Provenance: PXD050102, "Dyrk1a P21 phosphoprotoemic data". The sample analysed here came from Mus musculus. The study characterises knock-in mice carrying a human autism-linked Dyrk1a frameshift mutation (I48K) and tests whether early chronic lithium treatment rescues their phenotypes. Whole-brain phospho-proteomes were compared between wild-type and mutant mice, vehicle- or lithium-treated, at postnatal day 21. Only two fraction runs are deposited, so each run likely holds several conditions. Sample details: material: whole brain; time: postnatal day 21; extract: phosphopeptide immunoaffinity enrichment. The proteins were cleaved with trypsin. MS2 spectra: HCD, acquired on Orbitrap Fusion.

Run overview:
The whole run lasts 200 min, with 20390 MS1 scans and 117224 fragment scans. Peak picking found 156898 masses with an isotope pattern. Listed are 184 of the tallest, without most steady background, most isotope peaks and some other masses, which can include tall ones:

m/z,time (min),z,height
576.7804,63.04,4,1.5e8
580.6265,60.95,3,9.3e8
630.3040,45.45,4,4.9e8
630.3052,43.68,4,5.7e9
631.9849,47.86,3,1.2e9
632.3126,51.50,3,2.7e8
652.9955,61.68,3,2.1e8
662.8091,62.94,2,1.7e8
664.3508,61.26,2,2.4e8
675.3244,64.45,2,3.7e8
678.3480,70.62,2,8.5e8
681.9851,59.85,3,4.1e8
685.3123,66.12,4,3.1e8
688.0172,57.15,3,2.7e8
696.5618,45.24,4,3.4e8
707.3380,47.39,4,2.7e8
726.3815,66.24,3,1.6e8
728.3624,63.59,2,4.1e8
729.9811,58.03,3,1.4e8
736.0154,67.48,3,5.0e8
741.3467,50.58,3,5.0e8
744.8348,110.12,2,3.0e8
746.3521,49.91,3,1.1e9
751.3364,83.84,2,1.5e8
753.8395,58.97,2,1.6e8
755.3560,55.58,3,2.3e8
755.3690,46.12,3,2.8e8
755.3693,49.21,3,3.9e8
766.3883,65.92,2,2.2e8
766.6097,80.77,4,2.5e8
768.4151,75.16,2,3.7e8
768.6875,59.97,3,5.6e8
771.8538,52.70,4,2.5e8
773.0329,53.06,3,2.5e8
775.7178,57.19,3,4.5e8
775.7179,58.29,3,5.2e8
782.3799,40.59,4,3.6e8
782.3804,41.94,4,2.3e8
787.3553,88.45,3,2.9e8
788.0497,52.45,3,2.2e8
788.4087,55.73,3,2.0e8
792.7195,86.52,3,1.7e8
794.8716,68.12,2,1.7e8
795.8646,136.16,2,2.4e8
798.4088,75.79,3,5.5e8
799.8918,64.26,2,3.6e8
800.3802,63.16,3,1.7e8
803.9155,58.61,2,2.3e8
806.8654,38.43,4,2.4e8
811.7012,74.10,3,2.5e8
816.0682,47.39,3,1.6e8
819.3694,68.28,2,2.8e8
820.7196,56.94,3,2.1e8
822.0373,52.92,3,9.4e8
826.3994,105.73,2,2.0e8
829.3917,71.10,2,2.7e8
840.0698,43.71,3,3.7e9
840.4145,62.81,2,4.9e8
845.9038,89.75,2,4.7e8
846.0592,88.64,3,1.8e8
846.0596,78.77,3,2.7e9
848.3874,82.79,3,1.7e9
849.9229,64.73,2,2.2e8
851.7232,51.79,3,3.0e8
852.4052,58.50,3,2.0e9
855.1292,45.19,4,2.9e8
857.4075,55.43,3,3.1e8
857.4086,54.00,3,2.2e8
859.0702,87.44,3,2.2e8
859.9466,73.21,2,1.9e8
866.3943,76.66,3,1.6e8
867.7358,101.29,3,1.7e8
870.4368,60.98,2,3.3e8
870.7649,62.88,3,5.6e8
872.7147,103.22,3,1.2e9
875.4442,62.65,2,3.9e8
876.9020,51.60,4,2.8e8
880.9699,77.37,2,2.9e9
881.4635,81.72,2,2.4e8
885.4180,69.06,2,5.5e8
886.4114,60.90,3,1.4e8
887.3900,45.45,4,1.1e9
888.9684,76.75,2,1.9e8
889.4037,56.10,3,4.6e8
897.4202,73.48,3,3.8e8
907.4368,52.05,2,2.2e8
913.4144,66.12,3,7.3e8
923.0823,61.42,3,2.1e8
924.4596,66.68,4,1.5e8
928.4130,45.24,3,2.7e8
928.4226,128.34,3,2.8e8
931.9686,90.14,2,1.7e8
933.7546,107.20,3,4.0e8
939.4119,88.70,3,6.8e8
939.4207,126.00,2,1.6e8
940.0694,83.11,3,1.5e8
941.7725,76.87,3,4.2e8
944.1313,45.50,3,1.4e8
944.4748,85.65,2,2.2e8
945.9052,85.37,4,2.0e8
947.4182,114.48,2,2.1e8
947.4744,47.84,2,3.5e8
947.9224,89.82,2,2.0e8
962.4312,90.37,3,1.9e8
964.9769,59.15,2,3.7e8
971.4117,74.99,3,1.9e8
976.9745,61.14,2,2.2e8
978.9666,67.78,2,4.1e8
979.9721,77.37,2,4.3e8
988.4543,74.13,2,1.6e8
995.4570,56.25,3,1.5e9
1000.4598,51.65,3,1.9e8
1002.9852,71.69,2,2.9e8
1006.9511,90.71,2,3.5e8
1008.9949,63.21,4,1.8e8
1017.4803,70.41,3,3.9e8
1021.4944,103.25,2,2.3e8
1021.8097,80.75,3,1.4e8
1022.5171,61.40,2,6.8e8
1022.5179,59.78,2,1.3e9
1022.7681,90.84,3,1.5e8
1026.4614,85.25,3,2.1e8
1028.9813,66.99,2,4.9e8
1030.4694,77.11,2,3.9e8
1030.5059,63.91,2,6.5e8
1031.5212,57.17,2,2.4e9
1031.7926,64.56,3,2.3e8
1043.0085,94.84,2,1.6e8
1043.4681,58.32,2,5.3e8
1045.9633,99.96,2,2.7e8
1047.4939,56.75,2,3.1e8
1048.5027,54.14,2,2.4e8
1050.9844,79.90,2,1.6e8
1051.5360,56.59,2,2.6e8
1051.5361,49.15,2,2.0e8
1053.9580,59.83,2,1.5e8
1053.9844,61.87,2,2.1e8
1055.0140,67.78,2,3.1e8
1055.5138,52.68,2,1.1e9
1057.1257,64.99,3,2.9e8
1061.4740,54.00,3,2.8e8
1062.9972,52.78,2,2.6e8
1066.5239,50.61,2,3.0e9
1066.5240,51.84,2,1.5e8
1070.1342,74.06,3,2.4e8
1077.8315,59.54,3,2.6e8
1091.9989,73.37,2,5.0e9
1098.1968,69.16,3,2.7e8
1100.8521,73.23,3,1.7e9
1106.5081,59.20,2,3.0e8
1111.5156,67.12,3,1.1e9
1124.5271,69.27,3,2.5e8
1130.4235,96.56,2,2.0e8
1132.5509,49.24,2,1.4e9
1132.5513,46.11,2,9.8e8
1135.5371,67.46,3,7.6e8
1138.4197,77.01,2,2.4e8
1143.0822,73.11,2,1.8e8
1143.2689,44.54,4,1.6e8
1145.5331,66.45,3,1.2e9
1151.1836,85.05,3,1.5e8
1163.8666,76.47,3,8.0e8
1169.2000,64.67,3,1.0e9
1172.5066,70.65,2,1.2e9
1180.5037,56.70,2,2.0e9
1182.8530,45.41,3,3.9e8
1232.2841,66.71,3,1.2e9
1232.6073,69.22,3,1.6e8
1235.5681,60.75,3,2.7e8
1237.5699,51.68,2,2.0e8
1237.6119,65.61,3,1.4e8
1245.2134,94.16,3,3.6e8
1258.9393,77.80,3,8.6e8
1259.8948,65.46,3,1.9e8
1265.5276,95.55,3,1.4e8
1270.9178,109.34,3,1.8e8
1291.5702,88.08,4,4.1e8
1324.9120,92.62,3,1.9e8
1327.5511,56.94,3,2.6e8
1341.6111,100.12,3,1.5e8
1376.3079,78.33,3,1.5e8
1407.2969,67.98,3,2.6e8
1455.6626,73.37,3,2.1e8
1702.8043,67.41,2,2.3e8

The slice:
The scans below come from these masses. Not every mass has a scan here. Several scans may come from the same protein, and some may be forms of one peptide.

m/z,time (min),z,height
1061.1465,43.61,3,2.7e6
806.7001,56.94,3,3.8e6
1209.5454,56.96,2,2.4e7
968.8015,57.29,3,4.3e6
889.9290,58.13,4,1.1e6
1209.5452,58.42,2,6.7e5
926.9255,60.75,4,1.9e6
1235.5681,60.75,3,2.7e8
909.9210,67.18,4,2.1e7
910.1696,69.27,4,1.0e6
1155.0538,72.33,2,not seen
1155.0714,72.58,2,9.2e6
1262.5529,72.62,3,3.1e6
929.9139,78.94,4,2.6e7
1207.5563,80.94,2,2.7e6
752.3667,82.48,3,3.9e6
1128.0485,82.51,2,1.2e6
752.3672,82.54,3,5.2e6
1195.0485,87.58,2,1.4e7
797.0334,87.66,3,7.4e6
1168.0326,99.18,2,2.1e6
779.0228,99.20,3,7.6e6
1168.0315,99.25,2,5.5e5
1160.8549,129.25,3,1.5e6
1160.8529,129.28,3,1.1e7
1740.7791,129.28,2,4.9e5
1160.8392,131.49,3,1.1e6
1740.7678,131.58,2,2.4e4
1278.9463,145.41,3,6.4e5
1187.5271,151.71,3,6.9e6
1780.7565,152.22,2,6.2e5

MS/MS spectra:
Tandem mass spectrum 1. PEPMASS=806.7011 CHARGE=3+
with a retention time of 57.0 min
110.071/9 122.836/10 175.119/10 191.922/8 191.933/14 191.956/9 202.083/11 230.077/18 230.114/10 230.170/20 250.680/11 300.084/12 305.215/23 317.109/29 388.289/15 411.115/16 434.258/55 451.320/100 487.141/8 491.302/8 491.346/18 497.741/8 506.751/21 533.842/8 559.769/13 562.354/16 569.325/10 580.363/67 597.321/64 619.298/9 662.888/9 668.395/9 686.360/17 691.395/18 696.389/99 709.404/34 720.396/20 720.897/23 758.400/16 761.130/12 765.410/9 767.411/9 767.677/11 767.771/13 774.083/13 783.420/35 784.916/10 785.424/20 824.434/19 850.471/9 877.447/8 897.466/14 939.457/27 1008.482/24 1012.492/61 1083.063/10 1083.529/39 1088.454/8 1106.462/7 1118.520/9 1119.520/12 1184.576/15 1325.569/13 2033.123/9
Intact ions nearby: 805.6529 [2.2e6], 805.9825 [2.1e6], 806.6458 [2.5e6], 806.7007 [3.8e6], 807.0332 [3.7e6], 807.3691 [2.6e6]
Peak labels:
m/z 451.320: y1
m/z 580.363: y2
m/z 709.404: y3
m/z 824.434: y4
m/z 939.457: y5
m/z 1106.462: y6
m/z 434.258: b1
m/z 597.321: b2
m/z 696.389: b3
m/z 783.420: b4
m/z 897.466: b5
m/z 1012.492: b6
m/z 1083.529: b7
m/z 1184.576: b8
m/z 562.354: y2-H2O
m/z 691.395: y3-H2O
m/z 1008.482: y6-H3PO4
m/z 1088.454: y6-H2O
m/z 619.298: y8-H3PO4²⁺
m/z 765.410: b4-H2O
m/z 569.325: a2
m/z 668.395: a3
m/z 202.083: int SN
m/z 230.077: int ND
m/z 230.114: int TQ
m/z 317.109: int SND
m/z 305.215: cleaved tag
Likeliest peptide: [TMTpro]-EYVSNDATQS[Phospho]DDEEK[TMTpro]
How sure: 99%
Lower-ranked matches: none

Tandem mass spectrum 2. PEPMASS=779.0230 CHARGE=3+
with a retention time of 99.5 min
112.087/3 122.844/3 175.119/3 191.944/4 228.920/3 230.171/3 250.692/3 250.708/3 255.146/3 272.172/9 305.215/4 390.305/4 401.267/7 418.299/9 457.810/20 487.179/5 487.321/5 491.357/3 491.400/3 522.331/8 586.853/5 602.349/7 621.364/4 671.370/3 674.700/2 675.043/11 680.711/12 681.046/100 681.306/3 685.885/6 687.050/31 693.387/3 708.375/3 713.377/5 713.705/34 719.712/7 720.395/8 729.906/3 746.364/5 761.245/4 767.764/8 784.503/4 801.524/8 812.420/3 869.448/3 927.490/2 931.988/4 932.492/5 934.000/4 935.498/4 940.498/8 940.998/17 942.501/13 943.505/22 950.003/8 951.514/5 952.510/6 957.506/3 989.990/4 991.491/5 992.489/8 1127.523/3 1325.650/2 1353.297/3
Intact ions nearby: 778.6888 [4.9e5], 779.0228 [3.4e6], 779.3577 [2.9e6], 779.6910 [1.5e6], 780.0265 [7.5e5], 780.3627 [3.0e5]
Peak labels:
m/z 175.119: y1
m/z 272.172: y2
m/z 801.524: y4
m/z 401.267: y4²⁺
m/z 457.810: y5²⁺
m/z 522.331: y6²⁺
m/z 586.853: y7²⁺
m/z 418.299: b1
m/z 255.146: y2-NH3
m/z 784.503: y4-NH3
m/z 621.364: y8-H3PO4²⁺
m/z 685.885: y9-H3PO4²⁺
m/z 487.321: b2-H3PO4
m/z 602.349: b3-H3PO4
m/z 390.305: a1
m/z 746.364: parent-H3PO4³⁺
m/z 112.087: immonium R-NH3
m/z 305.215: cleaved tag
Likeliest peptide: [TMTpro]-IS[Phospho]DS[Phospho]ES[Phospho]EELPK[TMTpro]PR
How sure: 98%
Lower-ranked matches: none

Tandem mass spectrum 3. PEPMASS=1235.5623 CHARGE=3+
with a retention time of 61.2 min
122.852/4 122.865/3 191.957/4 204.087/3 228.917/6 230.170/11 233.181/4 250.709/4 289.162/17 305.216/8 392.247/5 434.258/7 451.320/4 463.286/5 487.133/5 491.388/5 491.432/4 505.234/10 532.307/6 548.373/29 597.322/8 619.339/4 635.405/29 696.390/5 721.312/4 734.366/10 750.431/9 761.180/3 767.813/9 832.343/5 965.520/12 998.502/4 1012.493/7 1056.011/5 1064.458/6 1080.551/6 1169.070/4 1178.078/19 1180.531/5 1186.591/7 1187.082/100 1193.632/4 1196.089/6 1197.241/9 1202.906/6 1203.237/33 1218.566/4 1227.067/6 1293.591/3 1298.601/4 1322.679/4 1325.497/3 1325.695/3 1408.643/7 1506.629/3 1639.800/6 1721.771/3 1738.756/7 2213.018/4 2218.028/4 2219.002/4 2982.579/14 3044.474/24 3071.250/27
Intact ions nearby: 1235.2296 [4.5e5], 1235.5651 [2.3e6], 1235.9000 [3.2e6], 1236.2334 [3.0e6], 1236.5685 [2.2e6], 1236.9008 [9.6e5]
Peak labels:
m/z 289.162: y3
m/z 505.234: y5
m/z 721.312: y7
m/z 1064.458: y10
m/z 998.502: y15²⁺
m/z 1056.011: y16²⁺
m/z 434.258: b1
m/z 597.322: b2
m/z 696.390: b3
m/z 1012.493: b6
m/z 832.343: y8-NH3
m/z 1202.906: parent-H3PO4³⁺
m/z 305.216: cleaved tag
Likeliest peptide: [TMTpro]-EYVSNDATQS[Phospho]DDEEK[TMTpro]LQSQQTDTDGGR
How sure: 45%
Lower-ranked matches: [TMTpro]-EYVSNDAT[Phospho]QSDDEEK[TMTpro]LQSQQTDTDGGR (40%)

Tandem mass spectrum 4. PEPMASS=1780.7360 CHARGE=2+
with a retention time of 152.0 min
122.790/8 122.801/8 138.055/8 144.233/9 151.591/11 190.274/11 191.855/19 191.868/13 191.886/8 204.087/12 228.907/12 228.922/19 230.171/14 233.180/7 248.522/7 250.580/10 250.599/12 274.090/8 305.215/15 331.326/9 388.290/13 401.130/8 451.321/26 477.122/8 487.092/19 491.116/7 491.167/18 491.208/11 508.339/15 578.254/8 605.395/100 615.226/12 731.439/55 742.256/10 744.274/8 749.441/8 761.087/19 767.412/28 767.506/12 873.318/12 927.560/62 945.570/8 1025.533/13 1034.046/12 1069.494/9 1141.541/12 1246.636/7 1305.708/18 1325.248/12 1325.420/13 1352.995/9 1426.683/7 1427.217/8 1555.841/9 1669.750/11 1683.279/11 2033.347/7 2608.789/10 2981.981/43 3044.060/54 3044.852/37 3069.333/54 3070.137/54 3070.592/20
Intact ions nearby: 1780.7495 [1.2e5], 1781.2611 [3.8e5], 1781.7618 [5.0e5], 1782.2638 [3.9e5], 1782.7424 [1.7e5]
Peak labels:
m/z 451.321: y1
m/z 508.339: y2
m/z 605.395: y3
m/z 1025.533: y7
m/z 731.439: y5-H3PO4
m/z 927.560: y7-H3PO4
m/z 1305.708: y11-H3PO4
m/z 1555.841: y13-H3PO4
m/z 1034.046: y18-H3PO4²⁺
m/z 1246.636: y21-H3PO4²⁺
m/z 615.226: b6-H3PO4
m/z 744.274: b7-H3PO4
m/z 873.318: b8-H3PO4
m/z 578.254: int PEDVH
m/z 305.215: cleaved tag
Likeliest peptide: [Acetyl]-ASESDT[Phospho]EEFYDAPEDVHLGTGYPVGS[Phospho]PGK[TMTpro]
How sure: 35%
Lower-ranked matches: [Acetyl]-ASES[Phospho]DTEEFYDAPEDVHLGTGYPVGS[Phospho]PGK[TMTpro] (30%); [Acetyl]-AS[Phospho]ESDTEEFYDAPEDVHLGTGYPVGS[Phospho]PGK[TMTpro] (20%)

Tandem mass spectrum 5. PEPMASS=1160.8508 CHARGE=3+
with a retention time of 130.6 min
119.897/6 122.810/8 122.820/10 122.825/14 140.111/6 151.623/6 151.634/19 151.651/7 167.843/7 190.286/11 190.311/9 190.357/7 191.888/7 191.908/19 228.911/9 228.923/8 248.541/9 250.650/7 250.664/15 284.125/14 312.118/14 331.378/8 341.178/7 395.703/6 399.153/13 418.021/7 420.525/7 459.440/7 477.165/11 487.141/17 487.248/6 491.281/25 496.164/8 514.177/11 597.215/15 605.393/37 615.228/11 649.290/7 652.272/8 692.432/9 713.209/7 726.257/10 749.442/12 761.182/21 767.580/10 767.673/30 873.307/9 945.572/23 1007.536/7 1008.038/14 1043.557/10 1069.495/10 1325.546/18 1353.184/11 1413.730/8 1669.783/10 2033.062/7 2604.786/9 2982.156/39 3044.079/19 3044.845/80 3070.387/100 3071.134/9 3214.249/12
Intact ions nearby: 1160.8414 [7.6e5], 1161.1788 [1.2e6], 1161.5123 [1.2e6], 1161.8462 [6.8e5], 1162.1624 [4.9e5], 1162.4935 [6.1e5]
Peak labels:
m/z 605.393: y3
m/z 692.432: y4
m/z 749.442: y5
m/z 945.572: y7
m/z 1007.536: y17²⁺
m/z 713.209: b6
m/z 312.118: b3-H3PO4
m/z 399.153: b4-H3PO4
m/z 514.177: b5-H3PO4
m/z 615.228: b6-H3PO4
m/z 873.307: b8-H3PO4
m/z 1008.038: y17²⁺ iso1
Likeliest peptide: [Acetyl]-AS[Phospho]ESDTEEFYDAPEDVHLGTGYPVGSPGK[TMTpro]
How sure: 50%
Lower-ranked matches: [Acetyl]-ASES[Phospho]DTEEFYDAPEDVHLGTGYPVGSPGK[TMTpro] (35%)

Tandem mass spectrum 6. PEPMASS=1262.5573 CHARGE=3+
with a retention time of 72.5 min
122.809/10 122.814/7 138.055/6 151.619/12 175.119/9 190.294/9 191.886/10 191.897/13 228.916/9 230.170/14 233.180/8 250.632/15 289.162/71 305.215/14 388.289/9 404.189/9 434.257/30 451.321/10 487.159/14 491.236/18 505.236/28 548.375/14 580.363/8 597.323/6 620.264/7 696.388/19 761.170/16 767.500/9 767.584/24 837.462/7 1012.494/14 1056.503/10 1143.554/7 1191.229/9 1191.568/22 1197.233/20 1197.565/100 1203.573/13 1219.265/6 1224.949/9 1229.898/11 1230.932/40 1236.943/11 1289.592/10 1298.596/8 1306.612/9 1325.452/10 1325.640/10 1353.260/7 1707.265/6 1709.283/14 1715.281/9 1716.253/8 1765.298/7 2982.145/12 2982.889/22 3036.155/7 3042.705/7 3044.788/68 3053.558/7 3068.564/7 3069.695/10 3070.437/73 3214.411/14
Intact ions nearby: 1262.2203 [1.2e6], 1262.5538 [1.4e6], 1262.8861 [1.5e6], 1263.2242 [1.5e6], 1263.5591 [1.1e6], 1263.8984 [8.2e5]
Peak labels:
m/z 175.119: y1
m/z 289.162: y3
m/z 404.189: y4
m/z 505.236: y5
m/z 620.264: y6
m/z 434.257: b1
m/z 597.323: b2
m/z 696.388: b3
m/z 1012.494: b6
m/z 305.215: cleaved tag
Likeliest peptide: [TMTpro]-EYVSNDATQSDDEEK[TMTpro]LQS[Phospho]QQT[Phospho]DTDGGR as its M+1 isotope
How sure: 20%
Lower-ranked matches: [TMTpro]-EYVSNDAT[Phospho]QSDDEEK[TMTpro]LQS[Phospho]QQTDTDGGR as its M+1 isotope (15%); [TMTpro]-EYVSNDAT[Phospho]QS[Phospho]DDEEK[TMTpro]LQSQQTDTDGGR as its M+1 isotope (10%); [TMTpro]-EYVSNDAT[Phospho]QSDDEEK[TMTpro]LQSQQT[Phospho]DTDGGR as its M+1 isotope (10%)

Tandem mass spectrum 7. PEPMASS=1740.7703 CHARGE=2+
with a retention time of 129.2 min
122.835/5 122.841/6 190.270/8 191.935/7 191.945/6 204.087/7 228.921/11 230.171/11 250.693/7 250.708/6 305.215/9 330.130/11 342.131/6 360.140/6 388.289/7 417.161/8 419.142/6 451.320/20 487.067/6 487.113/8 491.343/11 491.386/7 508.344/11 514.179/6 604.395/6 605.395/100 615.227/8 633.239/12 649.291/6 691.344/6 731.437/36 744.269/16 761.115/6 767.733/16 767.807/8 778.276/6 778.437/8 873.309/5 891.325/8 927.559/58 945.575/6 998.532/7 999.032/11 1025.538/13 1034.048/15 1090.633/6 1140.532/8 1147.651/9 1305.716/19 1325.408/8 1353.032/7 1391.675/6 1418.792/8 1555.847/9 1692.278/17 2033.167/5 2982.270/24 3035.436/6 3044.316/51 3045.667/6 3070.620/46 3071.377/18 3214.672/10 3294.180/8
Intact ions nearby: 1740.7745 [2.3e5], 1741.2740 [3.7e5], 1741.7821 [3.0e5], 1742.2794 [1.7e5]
Peak labels:
m/z 451.320: y1
m/z 508.344: y2
m/z 605.395: y3
m/z 1025.538: y7
m/z 1140.532: y19²⁺
m/z 330.130: b3
m/z 417.161: b4
m/z 633.239: b6
m/z 891.325: b8
m/z 731.437: y5-H3PO4
m/z 927.559: y7-H3PO4
m/z 1090.633: y8-H3PO4
m/z 1147.651: y9-H3PO4
m/z 1305.716: y11-H3PO4
m/z 1418.792: y12-H3PO4
m/z 1555.847: y13-H3PO4
m/z 998.532: y17-H3PO4²⁺
m/z 1034.048: y18-H3PO4²⁺
m/z 514.179: b5-H2O
m/z 615.227: b6-H2O
m/z 744.269: b7-H2O
m/z 873.309: b8-H2O
m/z 342.131: int PED
m/z 360.140: int TEE
m/z 419.142: int SESD
m/z 691.344: int PEDVHL
m/z 305.215: cleaved tag
m/z 999.032: y17-H3PO4²⁺ iso1
Likeliest peptide: [Acetyl]-ASESDTEEFYDAPEDVHLGTGYPVGS[Phospho]PGK[TMTpro]
How sure: 99%
Lower-ranked matches: none

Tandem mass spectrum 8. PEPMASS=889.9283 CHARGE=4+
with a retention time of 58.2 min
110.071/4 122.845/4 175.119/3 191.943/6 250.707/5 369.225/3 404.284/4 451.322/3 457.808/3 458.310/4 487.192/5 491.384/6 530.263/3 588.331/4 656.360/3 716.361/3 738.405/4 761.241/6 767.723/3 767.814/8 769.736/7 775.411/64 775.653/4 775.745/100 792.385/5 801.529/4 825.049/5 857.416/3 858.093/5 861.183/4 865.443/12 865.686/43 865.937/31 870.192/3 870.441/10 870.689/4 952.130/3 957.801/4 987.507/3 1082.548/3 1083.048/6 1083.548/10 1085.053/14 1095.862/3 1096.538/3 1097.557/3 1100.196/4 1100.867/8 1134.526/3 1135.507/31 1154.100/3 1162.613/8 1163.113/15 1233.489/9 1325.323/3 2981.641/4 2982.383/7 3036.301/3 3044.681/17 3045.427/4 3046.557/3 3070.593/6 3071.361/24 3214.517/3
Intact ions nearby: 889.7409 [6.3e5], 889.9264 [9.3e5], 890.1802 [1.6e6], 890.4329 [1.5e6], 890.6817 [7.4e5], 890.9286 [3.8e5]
Peak labels:
m/z 175.119: y1
m/z 801.529: y4
m/z 457.808: y5²⁺
m/z 738.405: y10²⁺
m/z 987.507: y15²⁺
m/z 1162.613: y18²⁺
m/z 775.411: y18³⁺
m/z 957.801: y23³⁺
m/z 404.284: b1
m/z 1233.489: b8
m/z 1095.862: b24³⁺
m/z 865.937: y13-H2O²⁺
m/z 1154.100: y18-NH3²⁺
m/z 588.331: b3-H3PO4
m/z 1135.507: b8-H3PO4
m/z 865.443: parent-H3PO4⁴⁺
m/z 458.310: y5²⁺ iso1
m/z 775.745: y18³⁺ iso1
m/z 1163.113: y18²⁺ iso1
Likeliest peptide: [TMTpro]-VS[Phospho]DSESEDPPRPQASDSESEELPK[TMTpro]PR
How sure: 60%
Lower-ranked matches: [TMTpro]-VSDS[Phospho]ESEDPPRPQASDSESEELPK[TMTpro]PR (20%); [TMTpro]-VSDSES[Phospho]EDPPRPQASDSESEELPK[TMTpro]PR (10%)

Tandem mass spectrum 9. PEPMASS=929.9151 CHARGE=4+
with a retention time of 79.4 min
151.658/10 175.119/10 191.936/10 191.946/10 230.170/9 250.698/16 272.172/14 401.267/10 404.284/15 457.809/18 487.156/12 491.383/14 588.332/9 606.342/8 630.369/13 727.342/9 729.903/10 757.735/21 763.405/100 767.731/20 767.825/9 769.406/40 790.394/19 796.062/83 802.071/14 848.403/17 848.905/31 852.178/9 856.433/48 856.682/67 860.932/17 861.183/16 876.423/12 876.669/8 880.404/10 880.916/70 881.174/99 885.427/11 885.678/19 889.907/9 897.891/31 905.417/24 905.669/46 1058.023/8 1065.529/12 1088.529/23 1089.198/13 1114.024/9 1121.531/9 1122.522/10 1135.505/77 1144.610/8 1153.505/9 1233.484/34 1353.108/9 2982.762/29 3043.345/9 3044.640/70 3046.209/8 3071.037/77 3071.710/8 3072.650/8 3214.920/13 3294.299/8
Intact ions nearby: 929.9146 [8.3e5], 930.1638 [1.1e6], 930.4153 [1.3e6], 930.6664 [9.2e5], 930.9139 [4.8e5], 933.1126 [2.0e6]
Peak labels:
m/z 175.119: y1
m/z 272.172: y2
m/z 401.267: y4²⁺
m/z 457.809: y5²⁺
m/z 630.369: y8²⁺
m/z 404.284: b1
m/z 606.342: b3
m/z 1233.484: b8
m/z 588.332: b3-H2O
m/z 1135.505: b8-H3PO4
m/z 905.417: parent-H3PO4⁴⁺
m/z 905.669: parent-H3PO4⁴⁺ iso1
Likeliest peptide: [TMTpro]-VSDS[Phospho]ESEDPPRPQAS[Phospho]DS[Phospho]ESEELPK[TMTpro]PR
How sure: 60%
Lower-ranked matches: [TMTpro]-VSDSES[Phospho]EDPPRPQAS[Phospho]DS[Phospho]ESEELPK[TMTpro]PR (10%)

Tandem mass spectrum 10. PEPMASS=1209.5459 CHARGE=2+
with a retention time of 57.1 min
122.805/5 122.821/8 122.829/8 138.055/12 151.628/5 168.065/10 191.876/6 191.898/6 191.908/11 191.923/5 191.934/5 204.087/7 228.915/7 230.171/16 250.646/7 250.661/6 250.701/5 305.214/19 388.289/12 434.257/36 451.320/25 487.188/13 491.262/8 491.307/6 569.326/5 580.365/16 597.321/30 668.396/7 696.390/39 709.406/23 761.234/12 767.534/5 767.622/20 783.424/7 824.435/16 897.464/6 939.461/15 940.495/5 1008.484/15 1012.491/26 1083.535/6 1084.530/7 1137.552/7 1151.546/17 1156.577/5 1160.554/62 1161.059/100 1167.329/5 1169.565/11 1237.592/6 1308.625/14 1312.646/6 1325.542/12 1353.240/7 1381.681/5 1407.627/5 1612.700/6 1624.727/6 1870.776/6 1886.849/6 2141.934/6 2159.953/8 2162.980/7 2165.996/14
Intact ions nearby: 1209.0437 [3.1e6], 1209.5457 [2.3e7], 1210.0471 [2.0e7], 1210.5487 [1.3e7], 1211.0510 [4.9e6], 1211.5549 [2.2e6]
Same neutral mass as scan 1, at another charge and at about the same time. The peaks in common include scan 1's b5, b6, b7, y1, y2, y3, y4 and y5.
Peak labels:
m/z 451.320: y1
m/z 580.365: y2
m/z 709.406: y3
m/z 824.435: y4
m/z 939.461: y5
m/z 434.257: b1
m/z 597.321: b2
m/z 696.390: b3
m/z 783.424: b4
m/z 897.464: b5
m/z 1012.491: b6
m/z 1083.535: b7
m/z 1312.646: b9
m/z 1008.484: y6-H3PO4
m/z 1237.592: y8-H3PO4
m/z 1308.625: y9-H3PO4
m/z 1624.727: y12-H3PO4
m/z 1886.849: y14-H3PO4
m/z 569.326: a2
m/z 668.396: a3
m/z 1160.554: parent-H3PO4²⁺
m/z 305.214: cleaved tag
m/z 1084.530: b7 iso1
m/z 1161.059: parent-H3PO4²⁺ iso1
Likeliest peptide: [TMTpro]-EYVSNDATQS[Phospho]DDEEK[TMTpro]
How sure: 98%
Lower-ranked matches: none

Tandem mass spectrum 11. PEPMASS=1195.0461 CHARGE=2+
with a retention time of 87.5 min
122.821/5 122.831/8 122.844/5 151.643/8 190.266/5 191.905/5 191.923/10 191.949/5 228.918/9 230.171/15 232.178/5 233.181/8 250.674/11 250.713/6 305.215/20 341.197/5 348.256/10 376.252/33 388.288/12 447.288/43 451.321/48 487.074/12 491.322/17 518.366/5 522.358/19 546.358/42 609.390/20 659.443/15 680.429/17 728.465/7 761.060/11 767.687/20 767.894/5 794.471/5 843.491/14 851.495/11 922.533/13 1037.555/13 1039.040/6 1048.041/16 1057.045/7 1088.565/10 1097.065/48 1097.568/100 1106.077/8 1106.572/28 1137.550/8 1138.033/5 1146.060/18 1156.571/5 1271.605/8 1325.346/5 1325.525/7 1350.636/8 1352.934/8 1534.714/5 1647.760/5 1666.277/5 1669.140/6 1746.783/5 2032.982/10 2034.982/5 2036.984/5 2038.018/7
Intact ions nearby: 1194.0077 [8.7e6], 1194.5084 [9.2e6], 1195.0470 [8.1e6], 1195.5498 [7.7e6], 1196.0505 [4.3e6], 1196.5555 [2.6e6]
Peak labels:
m/z 451.321: y1
m/z 522.358: y2
m/z 609.390: y3
m/z 680.429: y4
m/z 794.471: y5
m/z 851.495: y6
m/z 922.533: y7
m/z 1037.555: y8
m/z 376.252: b1
m/z 447.288: b2
m/z 546.358: b3
m/z 659.443: b4
m/z 1350.636: y11-H3PO4
m/z 728.465: b5-H3PO4
m/z 843.491: b6-H3PO4
m/z 348.256: a1
m/z 518.366: a3
m/z 1146.060: parent-H3PO4²⁺
m/z 305.215: cleaved tag
Likeliest peptide: [TMTpro]-AAVLS[Phospho]DS[Phospho]EDDAGNASAK[TMTpro]
How sure: 99%
Lower-ranked matches: none

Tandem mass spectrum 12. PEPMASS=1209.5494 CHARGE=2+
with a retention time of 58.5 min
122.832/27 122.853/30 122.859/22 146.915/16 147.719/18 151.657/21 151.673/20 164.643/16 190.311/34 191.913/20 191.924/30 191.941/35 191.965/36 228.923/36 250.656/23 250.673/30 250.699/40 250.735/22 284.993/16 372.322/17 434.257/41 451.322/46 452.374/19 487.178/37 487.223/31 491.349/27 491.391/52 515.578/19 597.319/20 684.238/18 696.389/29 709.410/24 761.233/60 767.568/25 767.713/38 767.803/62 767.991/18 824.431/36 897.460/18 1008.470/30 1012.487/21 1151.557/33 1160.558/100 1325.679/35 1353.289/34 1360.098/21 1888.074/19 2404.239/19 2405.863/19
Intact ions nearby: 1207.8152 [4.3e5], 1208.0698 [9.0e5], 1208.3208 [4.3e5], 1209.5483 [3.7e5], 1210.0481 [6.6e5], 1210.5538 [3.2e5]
The same neutral mass as scan 1, at another charge, but 2 min later. The peaks in common include scan 1's b1, b2, b3, b5, b6, y1, y3 and y4.
Peak labels:
m/z 451.322: y1
m/z 709.410: y3
m/z 824.431: y4
m/z 434.257: b1
m/z 597.319: b2
m/z 696.389: b3
m/z 897.460: b5
m/z 1012.487: b6
m/z 1008.470: y6-H3PO4
m/z 1160.558: parent-H3PO4²⁺
Likeliest peptide: [TMTpro]-EYVSNDATQS[Phospho]DDEEK[TMTpro]
How sure: 80%
Lower-ranked matches: [TMTpro]-EYVSNDAT[Phospho]QSDDEEK[TMTpro] (20%)

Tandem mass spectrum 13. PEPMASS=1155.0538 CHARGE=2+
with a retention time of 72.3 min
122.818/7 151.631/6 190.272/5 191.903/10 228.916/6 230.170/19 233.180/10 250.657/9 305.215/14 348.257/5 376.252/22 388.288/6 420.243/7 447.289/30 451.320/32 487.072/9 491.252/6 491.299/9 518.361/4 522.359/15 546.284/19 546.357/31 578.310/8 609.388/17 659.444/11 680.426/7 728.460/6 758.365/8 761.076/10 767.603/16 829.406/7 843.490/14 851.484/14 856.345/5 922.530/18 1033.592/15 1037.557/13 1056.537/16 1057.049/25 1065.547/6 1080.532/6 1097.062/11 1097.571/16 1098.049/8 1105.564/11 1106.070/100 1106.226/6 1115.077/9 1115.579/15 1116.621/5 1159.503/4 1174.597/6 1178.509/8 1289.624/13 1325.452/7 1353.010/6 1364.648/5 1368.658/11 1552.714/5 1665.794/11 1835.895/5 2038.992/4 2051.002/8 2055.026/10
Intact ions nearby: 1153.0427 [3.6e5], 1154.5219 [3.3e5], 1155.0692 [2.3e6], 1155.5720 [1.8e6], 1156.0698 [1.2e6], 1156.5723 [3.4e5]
Against scan 11, this peptide measures about 79.98 Da lighter. Recurring here: that scan's b4, y1, y2, y3, y4, y6, y7 and y8.
Peak labels:
m/z 451.320: y1
m/z 522.359: y2
m/z 609.388: y3
m/z 680.426: y4
m/z 851.484: y6
m/z 922.530: y7
m/z 1037.557: y8
m/z 1368.658: y11
m/z 376.252: b1
m/z 447.289: b2
m/z 546.357: b3
m/z 659.444: b4
m/z 1552.714: y13-H3PO4
m/z 1665.794: y14-H3PO4
m/z 1835.895: y16-H3PO4
m/z 728.460: b5-H3PO4
m/z 843.490: b6-H3PO4
m/z 1174.597: b9-H3PO4
m/z 1289.624: b10-H3PO4
m/z 348.257: a1
m/z 518.361: a3
m/z 1106.070: parent-H3PO4²⁺
m/z 305.215: cleaved tag
Likeliest peptide: [TMTpro]-AAVLS[Phospho]DSEDDAGNASAK[TMTpro]
How sure: 90%
Lower-ranked matches: none

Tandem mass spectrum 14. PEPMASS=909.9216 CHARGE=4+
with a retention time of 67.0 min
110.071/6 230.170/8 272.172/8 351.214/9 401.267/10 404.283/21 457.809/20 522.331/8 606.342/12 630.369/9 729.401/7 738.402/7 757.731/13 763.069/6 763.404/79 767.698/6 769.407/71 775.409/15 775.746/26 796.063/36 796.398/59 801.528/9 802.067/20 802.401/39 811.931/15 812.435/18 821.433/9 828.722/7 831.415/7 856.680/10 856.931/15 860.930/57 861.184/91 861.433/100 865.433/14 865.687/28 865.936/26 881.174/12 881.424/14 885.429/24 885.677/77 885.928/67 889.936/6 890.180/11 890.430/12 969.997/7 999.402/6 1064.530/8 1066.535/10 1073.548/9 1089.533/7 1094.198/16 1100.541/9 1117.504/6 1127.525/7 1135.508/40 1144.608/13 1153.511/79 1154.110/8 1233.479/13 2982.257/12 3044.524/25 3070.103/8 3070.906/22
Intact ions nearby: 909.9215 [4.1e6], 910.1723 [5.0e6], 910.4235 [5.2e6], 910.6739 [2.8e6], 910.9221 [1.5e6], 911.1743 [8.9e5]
Peak labels:
m/z 272.172: y2
m/z 801.528: y4
m/z 401.267: y4²⁺
m/z 457.809: y5²⁺
m/z 522.331: y6²⁺
m/z 630.369: y8²⁺
m/z 738.402: y10²⁺
m/z 802.067: y18³⁺
m/z 404.283: b1
m/z 606.342: b3
m/z 1233.479: b8
m/z 729.401: y10-H2O²⁺
m/z 1135.508: b8-H3PO4
m/z 885.429: parent-H3PO4⁴⁺
m/z 802.401: y18³⁺ iso1
m/z 885.677: parent-H3PO4⁴⁺ iso1
m/z 885.928: parent-H3PO4⁴⁺ iso2
Likeliest peptide: [TMTpro]-VSDS[Phospho]ESEDPPRPQAS[Phospho]DSESEELPK[TMTpro]PR
How sure: 30%
Lower-ranked matches: [TMTpro]-VSDS[Phospho]ESEDPPRPQASDS[Phospho]ESEELPK[TMTpro]PR (30%); [TMTpro]-VSDSES[Phospho]EDPPRPQAS[Phospho]DSESEELPK[TMTpro]PR (10%); [TMTpro]-VSDSES[Phospho]EDPPRPQASDS[Phospho]ESEELPK[TMTpro]PR (10%)

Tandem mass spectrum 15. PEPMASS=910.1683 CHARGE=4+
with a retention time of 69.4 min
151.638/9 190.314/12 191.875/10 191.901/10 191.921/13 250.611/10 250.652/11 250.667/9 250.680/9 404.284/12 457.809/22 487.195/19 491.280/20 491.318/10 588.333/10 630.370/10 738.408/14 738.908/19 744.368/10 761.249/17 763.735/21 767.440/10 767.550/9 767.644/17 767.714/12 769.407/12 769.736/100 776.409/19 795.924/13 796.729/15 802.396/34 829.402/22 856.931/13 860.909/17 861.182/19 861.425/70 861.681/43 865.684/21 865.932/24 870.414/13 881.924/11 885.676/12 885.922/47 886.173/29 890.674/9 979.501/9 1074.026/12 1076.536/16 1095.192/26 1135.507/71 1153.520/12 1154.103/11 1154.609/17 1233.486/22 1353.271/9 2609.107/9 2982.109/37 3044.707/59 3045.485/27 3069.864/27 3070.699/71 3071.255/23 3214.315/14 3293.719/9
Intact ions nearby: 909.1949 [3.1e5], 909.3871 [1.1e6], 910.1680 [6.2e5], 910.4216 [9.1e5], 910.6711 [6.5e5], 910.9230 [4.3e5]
Peak labels:
m/z 457.809: y5²⁺
m/z 630.370: y8²⁺
m/z 738.408: y10²⁺
m/z 795.924: y11²⁺
m/z 802.396: y18³⁺
m/z 404.284: b1
m/z 491.318: b2
m/z 1233.486: b8
m/z 870.414: y12-H2O²⁺
m/z 1154.103: y18-H3PO4²⁺
m/z 588.333: b3-H2O
m/z 1135.507: b8-H3PO4
m/z 885.676: parent-H3PO4⁴⁺
m/z 738.908: y10²⁺ iso1
m/z 885.922: parent-H3PO4⁴⁺ iso1
m/z 886.173: parent-H3PO4⁴⁺ iso2
m/z 1154.609: y18-H3PO4²⁺ iso1
Likeliest peptide: [TMTpro]-VSDS[Phospho]ESEDPPRPQ[Deamidated]AS[Phospho]DSESEELPK[TMTpro]PR
How sure: 40%
Lower-ranked matches: [TMTpro]-VSDS[Phospho]ESEDPPRPQAS[Phospho]DSESEELPK[TMTpro]PR as its M+1 isotope (35%); [TMTpro]-VSDSES[Phospho]EDPPRPQAS[Phospho]DSESEELPK[TMTpro]PR as its M+1 isotope (10%)

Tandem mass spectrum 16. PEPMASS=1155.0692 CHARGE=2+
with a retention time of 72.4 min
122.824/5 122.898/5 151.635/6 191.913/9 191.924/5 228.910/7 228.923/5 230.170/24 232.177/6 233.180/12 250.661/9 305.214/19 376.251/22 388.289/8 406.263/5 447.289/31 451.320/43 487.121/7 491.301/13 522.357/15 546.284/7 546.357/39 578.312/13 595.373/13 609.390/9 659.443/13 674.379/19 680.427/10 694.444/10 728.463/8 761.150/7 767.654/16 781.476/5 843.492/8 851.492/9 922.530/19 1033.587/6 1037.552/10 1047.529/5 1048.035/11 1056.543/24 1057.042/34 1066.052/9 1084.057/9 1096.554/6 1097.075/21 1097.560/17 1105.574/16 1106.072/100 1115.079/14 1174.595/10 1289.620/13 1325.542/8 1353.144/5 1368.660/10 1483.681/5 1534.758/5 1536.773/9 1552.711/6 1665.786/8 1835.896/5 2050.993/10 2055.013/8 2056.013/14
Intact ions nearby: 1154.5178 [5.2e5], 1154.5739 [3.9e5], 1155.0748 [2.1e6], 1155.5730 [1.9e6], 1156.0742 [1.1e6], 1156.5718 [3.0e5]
The same precursor as scan 13 and at about the same time. Recurring here: that scan's y1, y2, y3, y4, y6, y7, y8 and y11.
Peak labels:
m/z 451.320: y1
m/z 522.357: y2
m/z 609.390: y3
m/z 680.427: y4
m/z 851.492: y6
m/z 922.530: y7
m/z 1037.552: y8
m/z 1368.660: y11
m/z 1483.681: y12
m/z 376.251: b1
m/z 447.289: b2
m/z 546.357: b3
m/z 659.443: b4
m/z 1552.711: y13-H3PO4
m/z 1665.786: y14-H3PO4
m/z 1835.896: y16-H3PO4
m/z 728.463: b5-H3PO4
m/z 843.492: b6-H3PO4
m/z 1174.595: b9-H3PO4
m/z 1289.620: b10-H3PO4
m/z 1106.072: parent-H3PO4²⁺
m/z 305.214: cleaved tag
Likeliest peptide: [TMTpro]-AAVLS[Phospho]DSEDDAGNASAK[TMTpro]
How sure: 99%
Lower-ranked matches: none

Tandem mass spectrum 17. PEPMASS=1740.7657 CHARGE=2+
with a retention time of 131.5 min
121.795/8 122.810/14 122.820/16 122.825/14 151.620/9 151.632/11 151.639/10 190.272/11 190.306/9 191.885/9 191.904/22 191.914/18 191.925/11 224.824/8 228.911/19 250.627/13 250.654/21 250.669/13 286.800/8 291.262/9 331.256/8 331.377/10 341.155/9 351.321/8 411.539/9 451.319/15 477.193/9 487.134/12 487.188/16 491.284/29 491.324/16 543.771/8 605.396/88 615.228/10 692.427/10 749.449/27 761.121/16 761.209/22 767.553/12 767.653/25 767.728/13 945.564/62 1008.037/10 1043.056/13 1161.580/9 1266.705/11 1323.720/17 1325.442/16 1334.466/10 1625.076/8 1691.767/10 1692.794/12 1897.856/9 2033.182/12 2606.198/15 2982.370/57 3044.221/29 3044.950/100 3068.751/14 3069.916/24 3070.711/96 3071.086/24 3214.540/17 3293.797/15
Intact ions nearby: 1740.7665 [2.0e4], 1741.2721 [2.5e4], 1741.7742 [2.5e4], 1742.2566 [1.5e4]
Peak labels:
m/z 451.319: y1
m/z 605.396: y3
m/z 692.427: y4
m/z 749.449: y5
m/z 945.564: y7
m/z 1266.705: y10
m/z 1323.720: y11
m/z 1043.056: y18²⁺
m/z 615.228: b6-H3PO4
m/z 1691.767: parent-H3PO4²⁺
Likeliest peptide: [Acetyl]-ASES[Phospho]DTEEFYDAPEDVHLGTGYPVGSPGK[TMTpro]
How sure: 35%
Lower-ranked matches: [Acetyl]-ASESDT[Phospho]EEFYDAPEDVHLGTGYPVGSPGK[TMTpro] (25%); [Acetyl]-AS[Phospho]ESDTEEFYDAPEDVHLGTGYPVGSPGK[TMTpro] (25%); [Acetyl]-ASESDTEEFY[Phospho]DAPEDVHLGTGYPVGSPGK[TMTpro] (5%)

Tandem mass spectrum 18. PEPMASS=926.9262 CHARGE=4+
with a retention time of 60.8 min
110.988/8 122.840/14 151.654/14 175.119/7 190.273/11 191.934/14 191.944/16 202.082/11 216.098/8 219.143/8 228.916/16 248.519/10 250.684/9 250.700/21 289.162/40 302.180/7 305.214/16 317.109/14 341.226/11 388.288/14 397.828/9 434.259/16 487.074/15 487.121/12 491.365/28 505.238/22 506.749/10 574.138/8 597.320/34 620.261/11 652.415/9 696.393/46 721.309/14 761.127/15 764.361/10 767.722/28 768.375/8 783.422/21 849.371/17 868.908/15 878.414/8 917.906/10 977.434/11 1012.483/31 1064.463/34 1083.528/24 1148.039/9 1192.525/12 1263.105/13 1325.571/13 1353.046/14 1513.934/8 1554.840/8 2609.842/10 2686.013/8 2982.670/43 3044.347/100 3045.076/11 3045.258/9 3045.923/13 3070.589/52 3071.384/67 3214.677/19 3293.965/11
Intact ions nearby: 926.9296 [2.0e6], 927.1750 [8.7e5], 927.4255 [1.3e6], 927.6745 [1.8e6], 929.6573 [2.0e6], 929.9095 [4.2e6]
Against scan 1, the neutral mass is about 1286.59 Da heavier. Recurring here: scan 1's b1, b2, b3, b4, b6 and b7.
Peak labels:
m/z 175.119: y1
m/z 289.162: y3
m/z 505.238: y5
m/z 620.261: y6
m/z 721.309: y7
m/z 849.371: y8
m/z 977.434: y9
m/z 1064.463: y10
m/z 1192.525: y11
m/z 434.259: b1
m/z 597.320: b2
m/z 696.393: b3
m/z 783.422: b4
m/z 1012.483: b6
m/z 1083.528: b7
m/z 1148.039: y18-H3PO4²⁺
m/z 317.109: int SND
m/z 305.214: cleaved tag
Likeliest peptide: [TMTpro]-EYVSNDATQS[Phospho]DDEEK[TMTpro]LQSQQTDTDGGR
How sure: 95%
Lower-ranked matches: [TMTpro]-EYVSNDAT[Phospho]QSDDEEK[TMTpro]LQSQQTDTDGGR (5%)

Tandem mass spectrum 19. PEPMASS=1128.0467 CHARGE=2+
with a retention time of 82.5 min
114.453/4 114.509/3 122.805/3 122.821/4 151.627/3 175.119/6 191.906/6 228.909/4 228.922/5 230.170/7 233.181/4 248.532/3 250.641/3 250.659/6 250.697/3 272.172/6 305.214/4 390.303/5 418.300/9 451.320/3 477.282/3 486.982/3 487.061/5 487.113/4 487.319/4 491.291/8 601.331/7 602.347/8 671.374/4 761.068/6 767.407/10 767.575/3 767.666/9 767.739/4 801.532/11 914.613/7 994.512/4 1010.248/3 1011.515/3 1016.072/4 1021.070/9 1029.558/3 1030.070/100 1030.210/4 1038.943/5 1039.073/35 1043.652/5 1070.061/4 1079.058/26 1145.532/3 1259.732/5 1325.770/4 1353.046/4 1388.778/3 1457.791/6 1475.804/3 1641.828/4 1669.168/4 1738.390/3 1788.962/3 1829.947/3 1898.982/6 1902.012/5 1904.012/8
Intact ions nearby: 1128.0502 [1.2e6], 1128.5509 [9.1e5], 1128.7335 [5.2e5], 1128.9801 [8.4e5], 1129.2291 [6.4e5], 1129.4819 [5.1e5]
Relative to scan 2, this peptide measures about 79.97 Da lighter. Shared peaks include that scan's b1, y1, y2 and y4.
Peak labels:
m/z 175.119: y1
m/z 272.172: y2
m/z 801.532: y4
m/z 914.613: y5
m/z 1043.652: y6
m/z 1259.732: y8
m/z 1388.778: y9
m/z 418.300: b1
m/z 1457.791: y10-H3PO4
m/z 487.319: b2-H3PO4
m/z 602.347: b3-H3PO4
m/z 390.303: a1
m/z 1079.058: parent-H3PO4²⁺
m/z 305.214: cleaved tag
Likeliest peptide: [TMTpro]-IS[Phospho]DS[Phospho]ESEELPK[TMTpro]PR
How sure: 99%
Lower-ranked matches: none

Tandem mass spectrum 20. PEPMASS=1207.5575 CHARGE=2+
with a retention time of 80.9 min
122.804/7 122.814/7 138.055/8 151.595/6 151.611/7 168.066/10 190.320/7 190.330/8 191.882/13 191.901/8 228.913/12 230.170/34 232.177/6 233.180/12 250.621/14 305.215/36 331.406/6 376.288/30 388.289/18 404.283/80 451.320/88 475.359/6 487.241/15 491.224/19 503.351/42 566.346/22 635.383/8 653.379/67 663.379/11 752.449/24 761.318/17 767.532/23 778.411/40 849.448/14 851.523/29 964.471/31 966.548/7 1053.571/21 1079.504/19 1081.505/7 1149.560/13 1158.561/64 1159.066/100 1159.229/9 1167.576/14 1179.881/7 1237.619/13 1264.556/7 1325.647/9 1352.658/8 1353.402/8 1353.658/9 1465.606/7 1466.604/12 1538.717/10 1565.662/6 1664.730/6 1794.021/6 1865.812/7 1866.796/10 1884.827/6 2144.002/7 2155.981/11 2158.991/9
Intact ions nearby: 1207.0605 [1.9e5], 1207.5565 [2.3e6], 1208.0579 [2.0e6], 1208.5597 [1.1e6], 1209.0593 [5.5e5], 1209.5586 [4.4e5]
Peak labels:
m/z 451.320: y1
m/z 566.346: y2
m/z 653.379: y3
m/z 752.449: y4
m/z 851.523: y5
m/z 966.548: y6
m/z 1053.571: y7
m/z 1565.662: y11
m/z 404.283: b1
m/z 503.351: b2
m/z 663.379: b3
m/z 778.411: b4
m/z 849.448: b5
m/z 964.471: b6
m/z 1079.504: b7
m/z 1237.619: y9-H3PO4
m/z 1352.658: y10-H3PO4
m/z 1538.717: y12-H3PO4
m/z 1465.606: b11-H3PO4
m/z 1865.812: b15-H3PO4
m/z 376.288: a1
m/z 475.359: a2
m/z 635.383: a3
m/z 1158.561: parent-H3PO4²⁺
m/z 305.215: cleaved tag
m/z 1159.066: parent-H3PO4²⁺ iso1
m/z 1353.658: y10-H3PO4 iso1
m/z 1466.604: b11-H3PO4 iso1
Likeliest peptide: [TMTpro]-VVC[Carbamidomethyl]DADDS[Phospho]DSDVVSDK[TMTpro]
How sure: 95%
Lower-ranked matches: none

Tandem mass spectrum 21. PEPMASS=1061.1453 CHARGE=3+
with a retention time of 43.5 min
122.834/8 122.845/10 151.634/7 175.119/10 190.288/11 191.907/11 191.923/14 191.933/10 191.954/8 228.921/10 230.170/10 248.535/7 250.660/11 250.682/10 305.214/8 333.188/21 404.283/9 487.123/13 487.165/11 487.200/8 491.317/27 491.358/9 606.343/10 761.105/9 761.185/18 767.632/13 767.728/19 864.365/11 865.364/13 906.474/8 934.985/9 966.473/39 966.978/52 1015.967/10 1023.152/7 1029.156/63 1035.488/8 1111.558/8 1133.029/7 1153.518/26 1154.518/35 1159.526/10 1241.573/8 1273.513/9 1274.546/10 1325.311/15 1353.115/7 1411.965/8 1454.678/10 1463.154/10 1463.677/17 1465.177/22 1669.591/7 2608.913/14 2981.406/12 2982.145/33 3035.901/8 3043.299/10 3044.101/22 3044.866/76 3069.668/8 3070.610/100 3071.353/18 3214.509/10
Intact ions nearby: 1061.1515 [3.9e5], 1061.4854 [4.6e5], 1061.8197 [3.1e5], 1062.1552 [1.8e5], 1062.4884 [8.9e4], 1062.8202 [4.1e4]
Peak labels:
m/z 175.119: y1
m/z 333.188: y3
m/z 864.365: y8
m/z 404.283: b1
m/z 491.317: b2
m/z 606.343: b3
m/z 1153.518: b8
m/z 305.214: cleaved tag
m/z 1154.518: b8 iso1
Likeliest peptide: [TMTpro]-VSDSESEDPQK[TMTpro]GPAS[Phospho]DSEAEDASR
How sure: 85%
Lower-ranked matches: none

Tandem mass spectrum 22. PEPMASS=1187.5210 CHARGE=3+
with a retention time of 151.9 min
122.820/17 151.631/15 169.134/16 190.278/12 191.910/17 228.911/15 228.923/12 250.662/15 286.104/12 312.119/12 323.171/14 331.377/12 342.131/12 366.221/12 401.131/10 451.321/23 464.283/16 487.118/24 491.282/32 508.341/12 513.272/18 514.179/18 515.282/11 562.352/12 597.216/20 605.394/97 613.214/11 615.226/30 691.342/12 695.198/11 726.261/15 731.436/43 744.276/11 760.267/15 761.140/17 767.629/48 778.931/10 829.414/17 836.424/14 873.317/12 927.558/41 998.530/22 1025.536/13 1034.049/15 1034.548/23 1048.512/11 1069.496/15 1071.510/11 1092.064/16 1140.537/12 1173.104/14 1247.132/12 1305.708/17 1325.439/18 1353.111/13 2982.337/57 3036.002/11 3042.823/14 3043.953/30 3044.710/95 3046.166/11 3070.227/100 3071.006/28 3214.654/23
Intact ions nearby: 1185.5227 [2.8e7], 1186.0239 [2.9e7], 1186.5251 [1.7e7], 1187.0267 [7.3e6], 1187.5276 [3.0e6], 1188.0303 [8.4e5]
Peak labels:
m/z 451.321: y1
m/z 508.341: y2
m/z 605.394: y3
m/z 829.414: y5
m/z 1025.536: y7
m/z 513.272: y7²⁺
m/z 1140.537: y19²⁺
m/z 731.436: y5-H3PO4
m/z 366.221: y5-H3PO4²⁺
m/z 927.558: y7-H3PO4
m/z 464.283: y7-H3PO4²⁺
m/z 1305.708: y11-H3PO4
m/z 998.530: y17-H3PO4²⁺
m/z 1034.049: y18-H3PO4²⁺
m/z 312.119: b3-H2O
m/z 514.179: b5-H3PO4
m/z 615.226: b6-H3PO4
m/z 695.198: b6-H2O
m/z 873.317: b8-H3PO4
m/z 342.131: int PED
m/z 691.342: int PEDVHL
m/z 1034.548: y18-H3PO4²⁺ iso1
Likeliest peptide: [Acetyl]-ASES[Phospho]DTEEFYDAPEDVHLGTGYPVGS[Phospho]PGK[TMTpro]
How sure: 50%
Lower-ranked matches: [Acetyl]-AS[Phospho]ESDTEEFYDAPEDVHLGTGYPVGS[Phospho]PGK[TMTpro] (35%)

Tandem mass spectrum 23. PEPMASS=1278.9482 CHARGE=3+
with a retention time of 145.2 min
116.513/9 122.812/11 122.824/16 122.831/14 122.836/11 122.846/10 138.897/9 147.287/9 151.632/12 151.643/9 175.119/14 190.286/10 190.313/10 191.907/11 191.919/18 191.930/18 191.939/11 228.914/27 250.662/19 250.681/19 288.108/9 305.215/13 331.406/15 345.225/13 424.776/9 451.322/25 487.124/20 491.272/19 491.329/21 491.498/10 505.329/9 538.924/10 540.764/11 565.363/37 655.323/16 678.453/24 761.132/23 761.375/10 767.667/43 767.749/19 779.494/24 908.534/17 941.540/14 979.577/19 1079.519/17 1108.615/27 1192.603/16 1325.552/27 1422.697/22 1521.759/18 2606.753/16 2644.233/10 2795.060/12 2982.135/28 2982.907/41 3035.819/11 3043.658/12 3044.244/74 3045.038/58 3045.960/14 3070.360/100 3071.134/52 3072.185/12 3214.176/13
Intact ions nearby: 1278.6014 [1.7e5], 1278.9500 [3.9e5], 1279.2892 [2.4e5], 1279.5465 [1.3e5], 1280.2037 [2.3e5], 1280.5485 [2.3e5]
Peak labels:
m/z 451.322: y1
m/z 565.363: y2
m/z 678.453: y3
m/z 779.494: y4
m/z 908.534: y5
m/z 979.577: y6
m/z 1108.615: y7
m/z 505.329: b2
m/z 1079.519: b7
m/z 1192.603: b8
m/z 1422.697: b10
m/z 1521.759: b11
m/z 305.215: cleaved tag
Likeliest peptide: [TMTpro]-TVDETDNLTEVSS[Phospho]GEQLDAS[Phospho]GLEAETLNK[TMTpro] as its M+1 isotope
How sure: 50%
Lower-ranked matches: [TMTpro]-TVDETDNLTEVS[Phospho]SGEQLDAS[Phospho]GLEAETLNK[TMTpro] as its M+1 isotope (20%); [TMTpro]-TVDETDNLTEVS[Phospho]S[Phospho]GEQLDASGLEAETLNK[TMTpro] as its M+1 isotope (20%)

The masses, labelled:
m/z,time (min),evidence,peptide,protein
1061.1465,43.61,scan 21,[TMTpro]-VSDSESEDPQK[TMTpro]GPAS[Phospho]DSEAEDASR,Iws1
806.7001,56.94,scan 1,[TMTpro]-EYVSNDATQS[Phospho]DDEEK[TMTpro],Wdr44
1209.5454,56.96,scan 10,[TMTpro]-EYVSNDATQS[Phospho]DDEEK[TMTpro],Wdr44
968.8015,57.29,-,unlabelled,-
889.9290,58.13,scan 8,[TMTpro]-VS[Phospho]DSESEDPPRPQASDSESEELPK[TMTpro]PR (site uncertain),Iws1
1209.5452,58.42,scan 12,[TMTpro]-EYVSNDATQS[Phospho]DDEEK[TMTpro] (site uncertain),Wdr44
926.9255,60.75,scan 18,[TMTpro]-EYVSNDATQS[Phospho]DDEEK[TMTpro]LQSQQTDTDGGR (site uncertain),Wdr44
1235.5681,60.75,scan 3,[TMTpro]-EYVSNDATQS[Phospho]DDEEK[TMTpro]LQSQQTDTDGGR (site uncertain),Wdr44
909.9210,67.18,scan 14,[TMTpro]-VSDS[Phospho]ESEDPPRPQAS[Phospho]DSESEELPK[TMTpro]PR (site uncertain),Iws1
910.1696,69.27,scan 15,[TMTpro]-VSDS[Phospho]ESEDPPRPQ[Deamidated]AS[Phospho]DSESEELPK[TMTpro]PR (modification uncertain),Iws1
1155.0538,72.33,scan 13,[TMTpro]-AAVLS[Phospho]DSEDDAGNASAK[TMTpro],Iws1
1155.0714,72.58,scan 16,[TMTpro]-AAVLS[Phospho]DSEDDAGNASAK[TMTpro],Iws1
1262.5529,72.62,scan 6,[TMTpro]-EYVSNDATQSDDEEK[TMTpro]LQS[Phospho]QQT[Phospho]DTDGGR as its M+1 isotope (only a guess),"Wdr44, if the peptide is right"
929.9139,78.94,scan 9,[TMTpro]-VSDS[Phospho]ESEDPPRPQAS[Phospho]DS[Phospho]ESEELPK[TMTpro]PR (uncertain),"Iws1, if the peptide is right"
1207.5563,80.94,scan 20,[TMTpro]-VVC[Carbamidomethyl]DADDS[Phospho]DSDVVSDK[TMTpro],Iws1
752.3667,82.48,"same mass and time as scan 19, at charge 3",[TMTpro]-IS[Phospho]DS[Phospho]ESEELPK[TMTpro]PR,Iws1
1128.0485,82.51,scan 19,[TMTpro]-IS[Phospho]DS[Phospho]ESEELPK[TMTpro]PR,Iws1
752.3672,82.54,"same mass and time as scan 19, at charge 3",[TMTpro]-IS[Phospho]DS[Phospho]ESEELPK[TMTpro]PR,Iws1
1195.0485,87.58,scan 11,[TMTpro]-AAVLS[Phospho]DS[Phospho]EDDAGNASAK[TMTpro],Iws1
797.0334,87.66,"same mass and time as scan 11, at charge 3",[TMTpro]-AAVLS[Phospho]DS[Phospho]EDDAGNASAK[TMTpro],Iws1
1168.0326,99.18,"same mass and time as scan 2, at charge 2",[TMTpro]-IS[Phospho]DS[Phospho]ES[Phospho]EELPK[TMTpro]PR,Iws1
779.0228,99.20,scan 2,[TMTpro]-IS[Phospho]DS[Phospho]ES[Phospho]EELPK[TMTpro]PR,Iws1
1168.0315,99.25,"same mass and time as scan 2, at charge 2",[TMTpro]-IS[Phospho]DS[Phospho]ES[Phospho]EELPK[TMTpro]PR,Iws1
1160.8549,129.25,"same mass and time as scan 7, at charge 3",[Acetyl]-ASESDTEEFYDAPEDVHLGTGYPVGS[Phospho]PGK[TMTpro],Wdr44
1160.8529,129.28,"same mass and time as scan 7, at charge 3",[Acetyl]-ASESDTEEFYDAPEDVHLGTGYPVGS[Phospho]PGK[TMTpro],Wdr44
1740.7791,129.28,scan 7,[Acetyl]-ASESDTEEFYDAPEDVHLGTGYPVGS[Phospho]PGK[TMTpro],Wdr44
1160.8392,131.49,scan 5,[Acetyl]-AS[Phospho]ESDTEEFYDAPEDVHLGTGYPVGSPGK[TMTpro] (site uncertain),Wdr44
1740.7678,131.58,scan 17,[Acetyl]-ASES[Phospho]DTEEFYDAPEDVHLGTGYPVGSPGK[TMTpro] (site uncertain),Wdr44
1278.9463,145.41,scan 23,[TMTpro]-TVDETDNLTEVSS[Phospho]GEQLDAS[Phospho]GLEAETLNK[TMTpro] as its M+1 isotope (site uncertain),Wdr44
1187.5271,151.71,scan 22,[Acetyl]-ASES[Phospho]DTEEFYDAPEDVHLGTGYPVGS[Phospho]PGK[TMTpro] (site uncertain),Wdr44
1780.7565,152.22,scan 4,[Acetyl]-ASESDT[Phospho]EEFYDAPEDVHLGTGYPVGS[Phospho]PGK[TMTpro] (site uncertain),Wdr44

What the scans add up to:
- Scans 1, 3, 4, 5, 7, 10, 12, 17, 18, 22 and 23: 4 peptides of WD repeat-containing protein 44 (Wdr44, Q6NVE8). These scans cover residues 2-30, 153-181 and 396-422 of its 915 residues. Scan 6 may belong here too.
- Scans 2, 8, 11, 13, 14, 15, 16, 19, 20 and 21: 5 peptides of Protein IWS1 homolog (Iws1, Q8C1D8). These scans cover residues 182-220, 247-270, 339-355 and 359-374 of its 766 residues. Scan 9 may belong here too.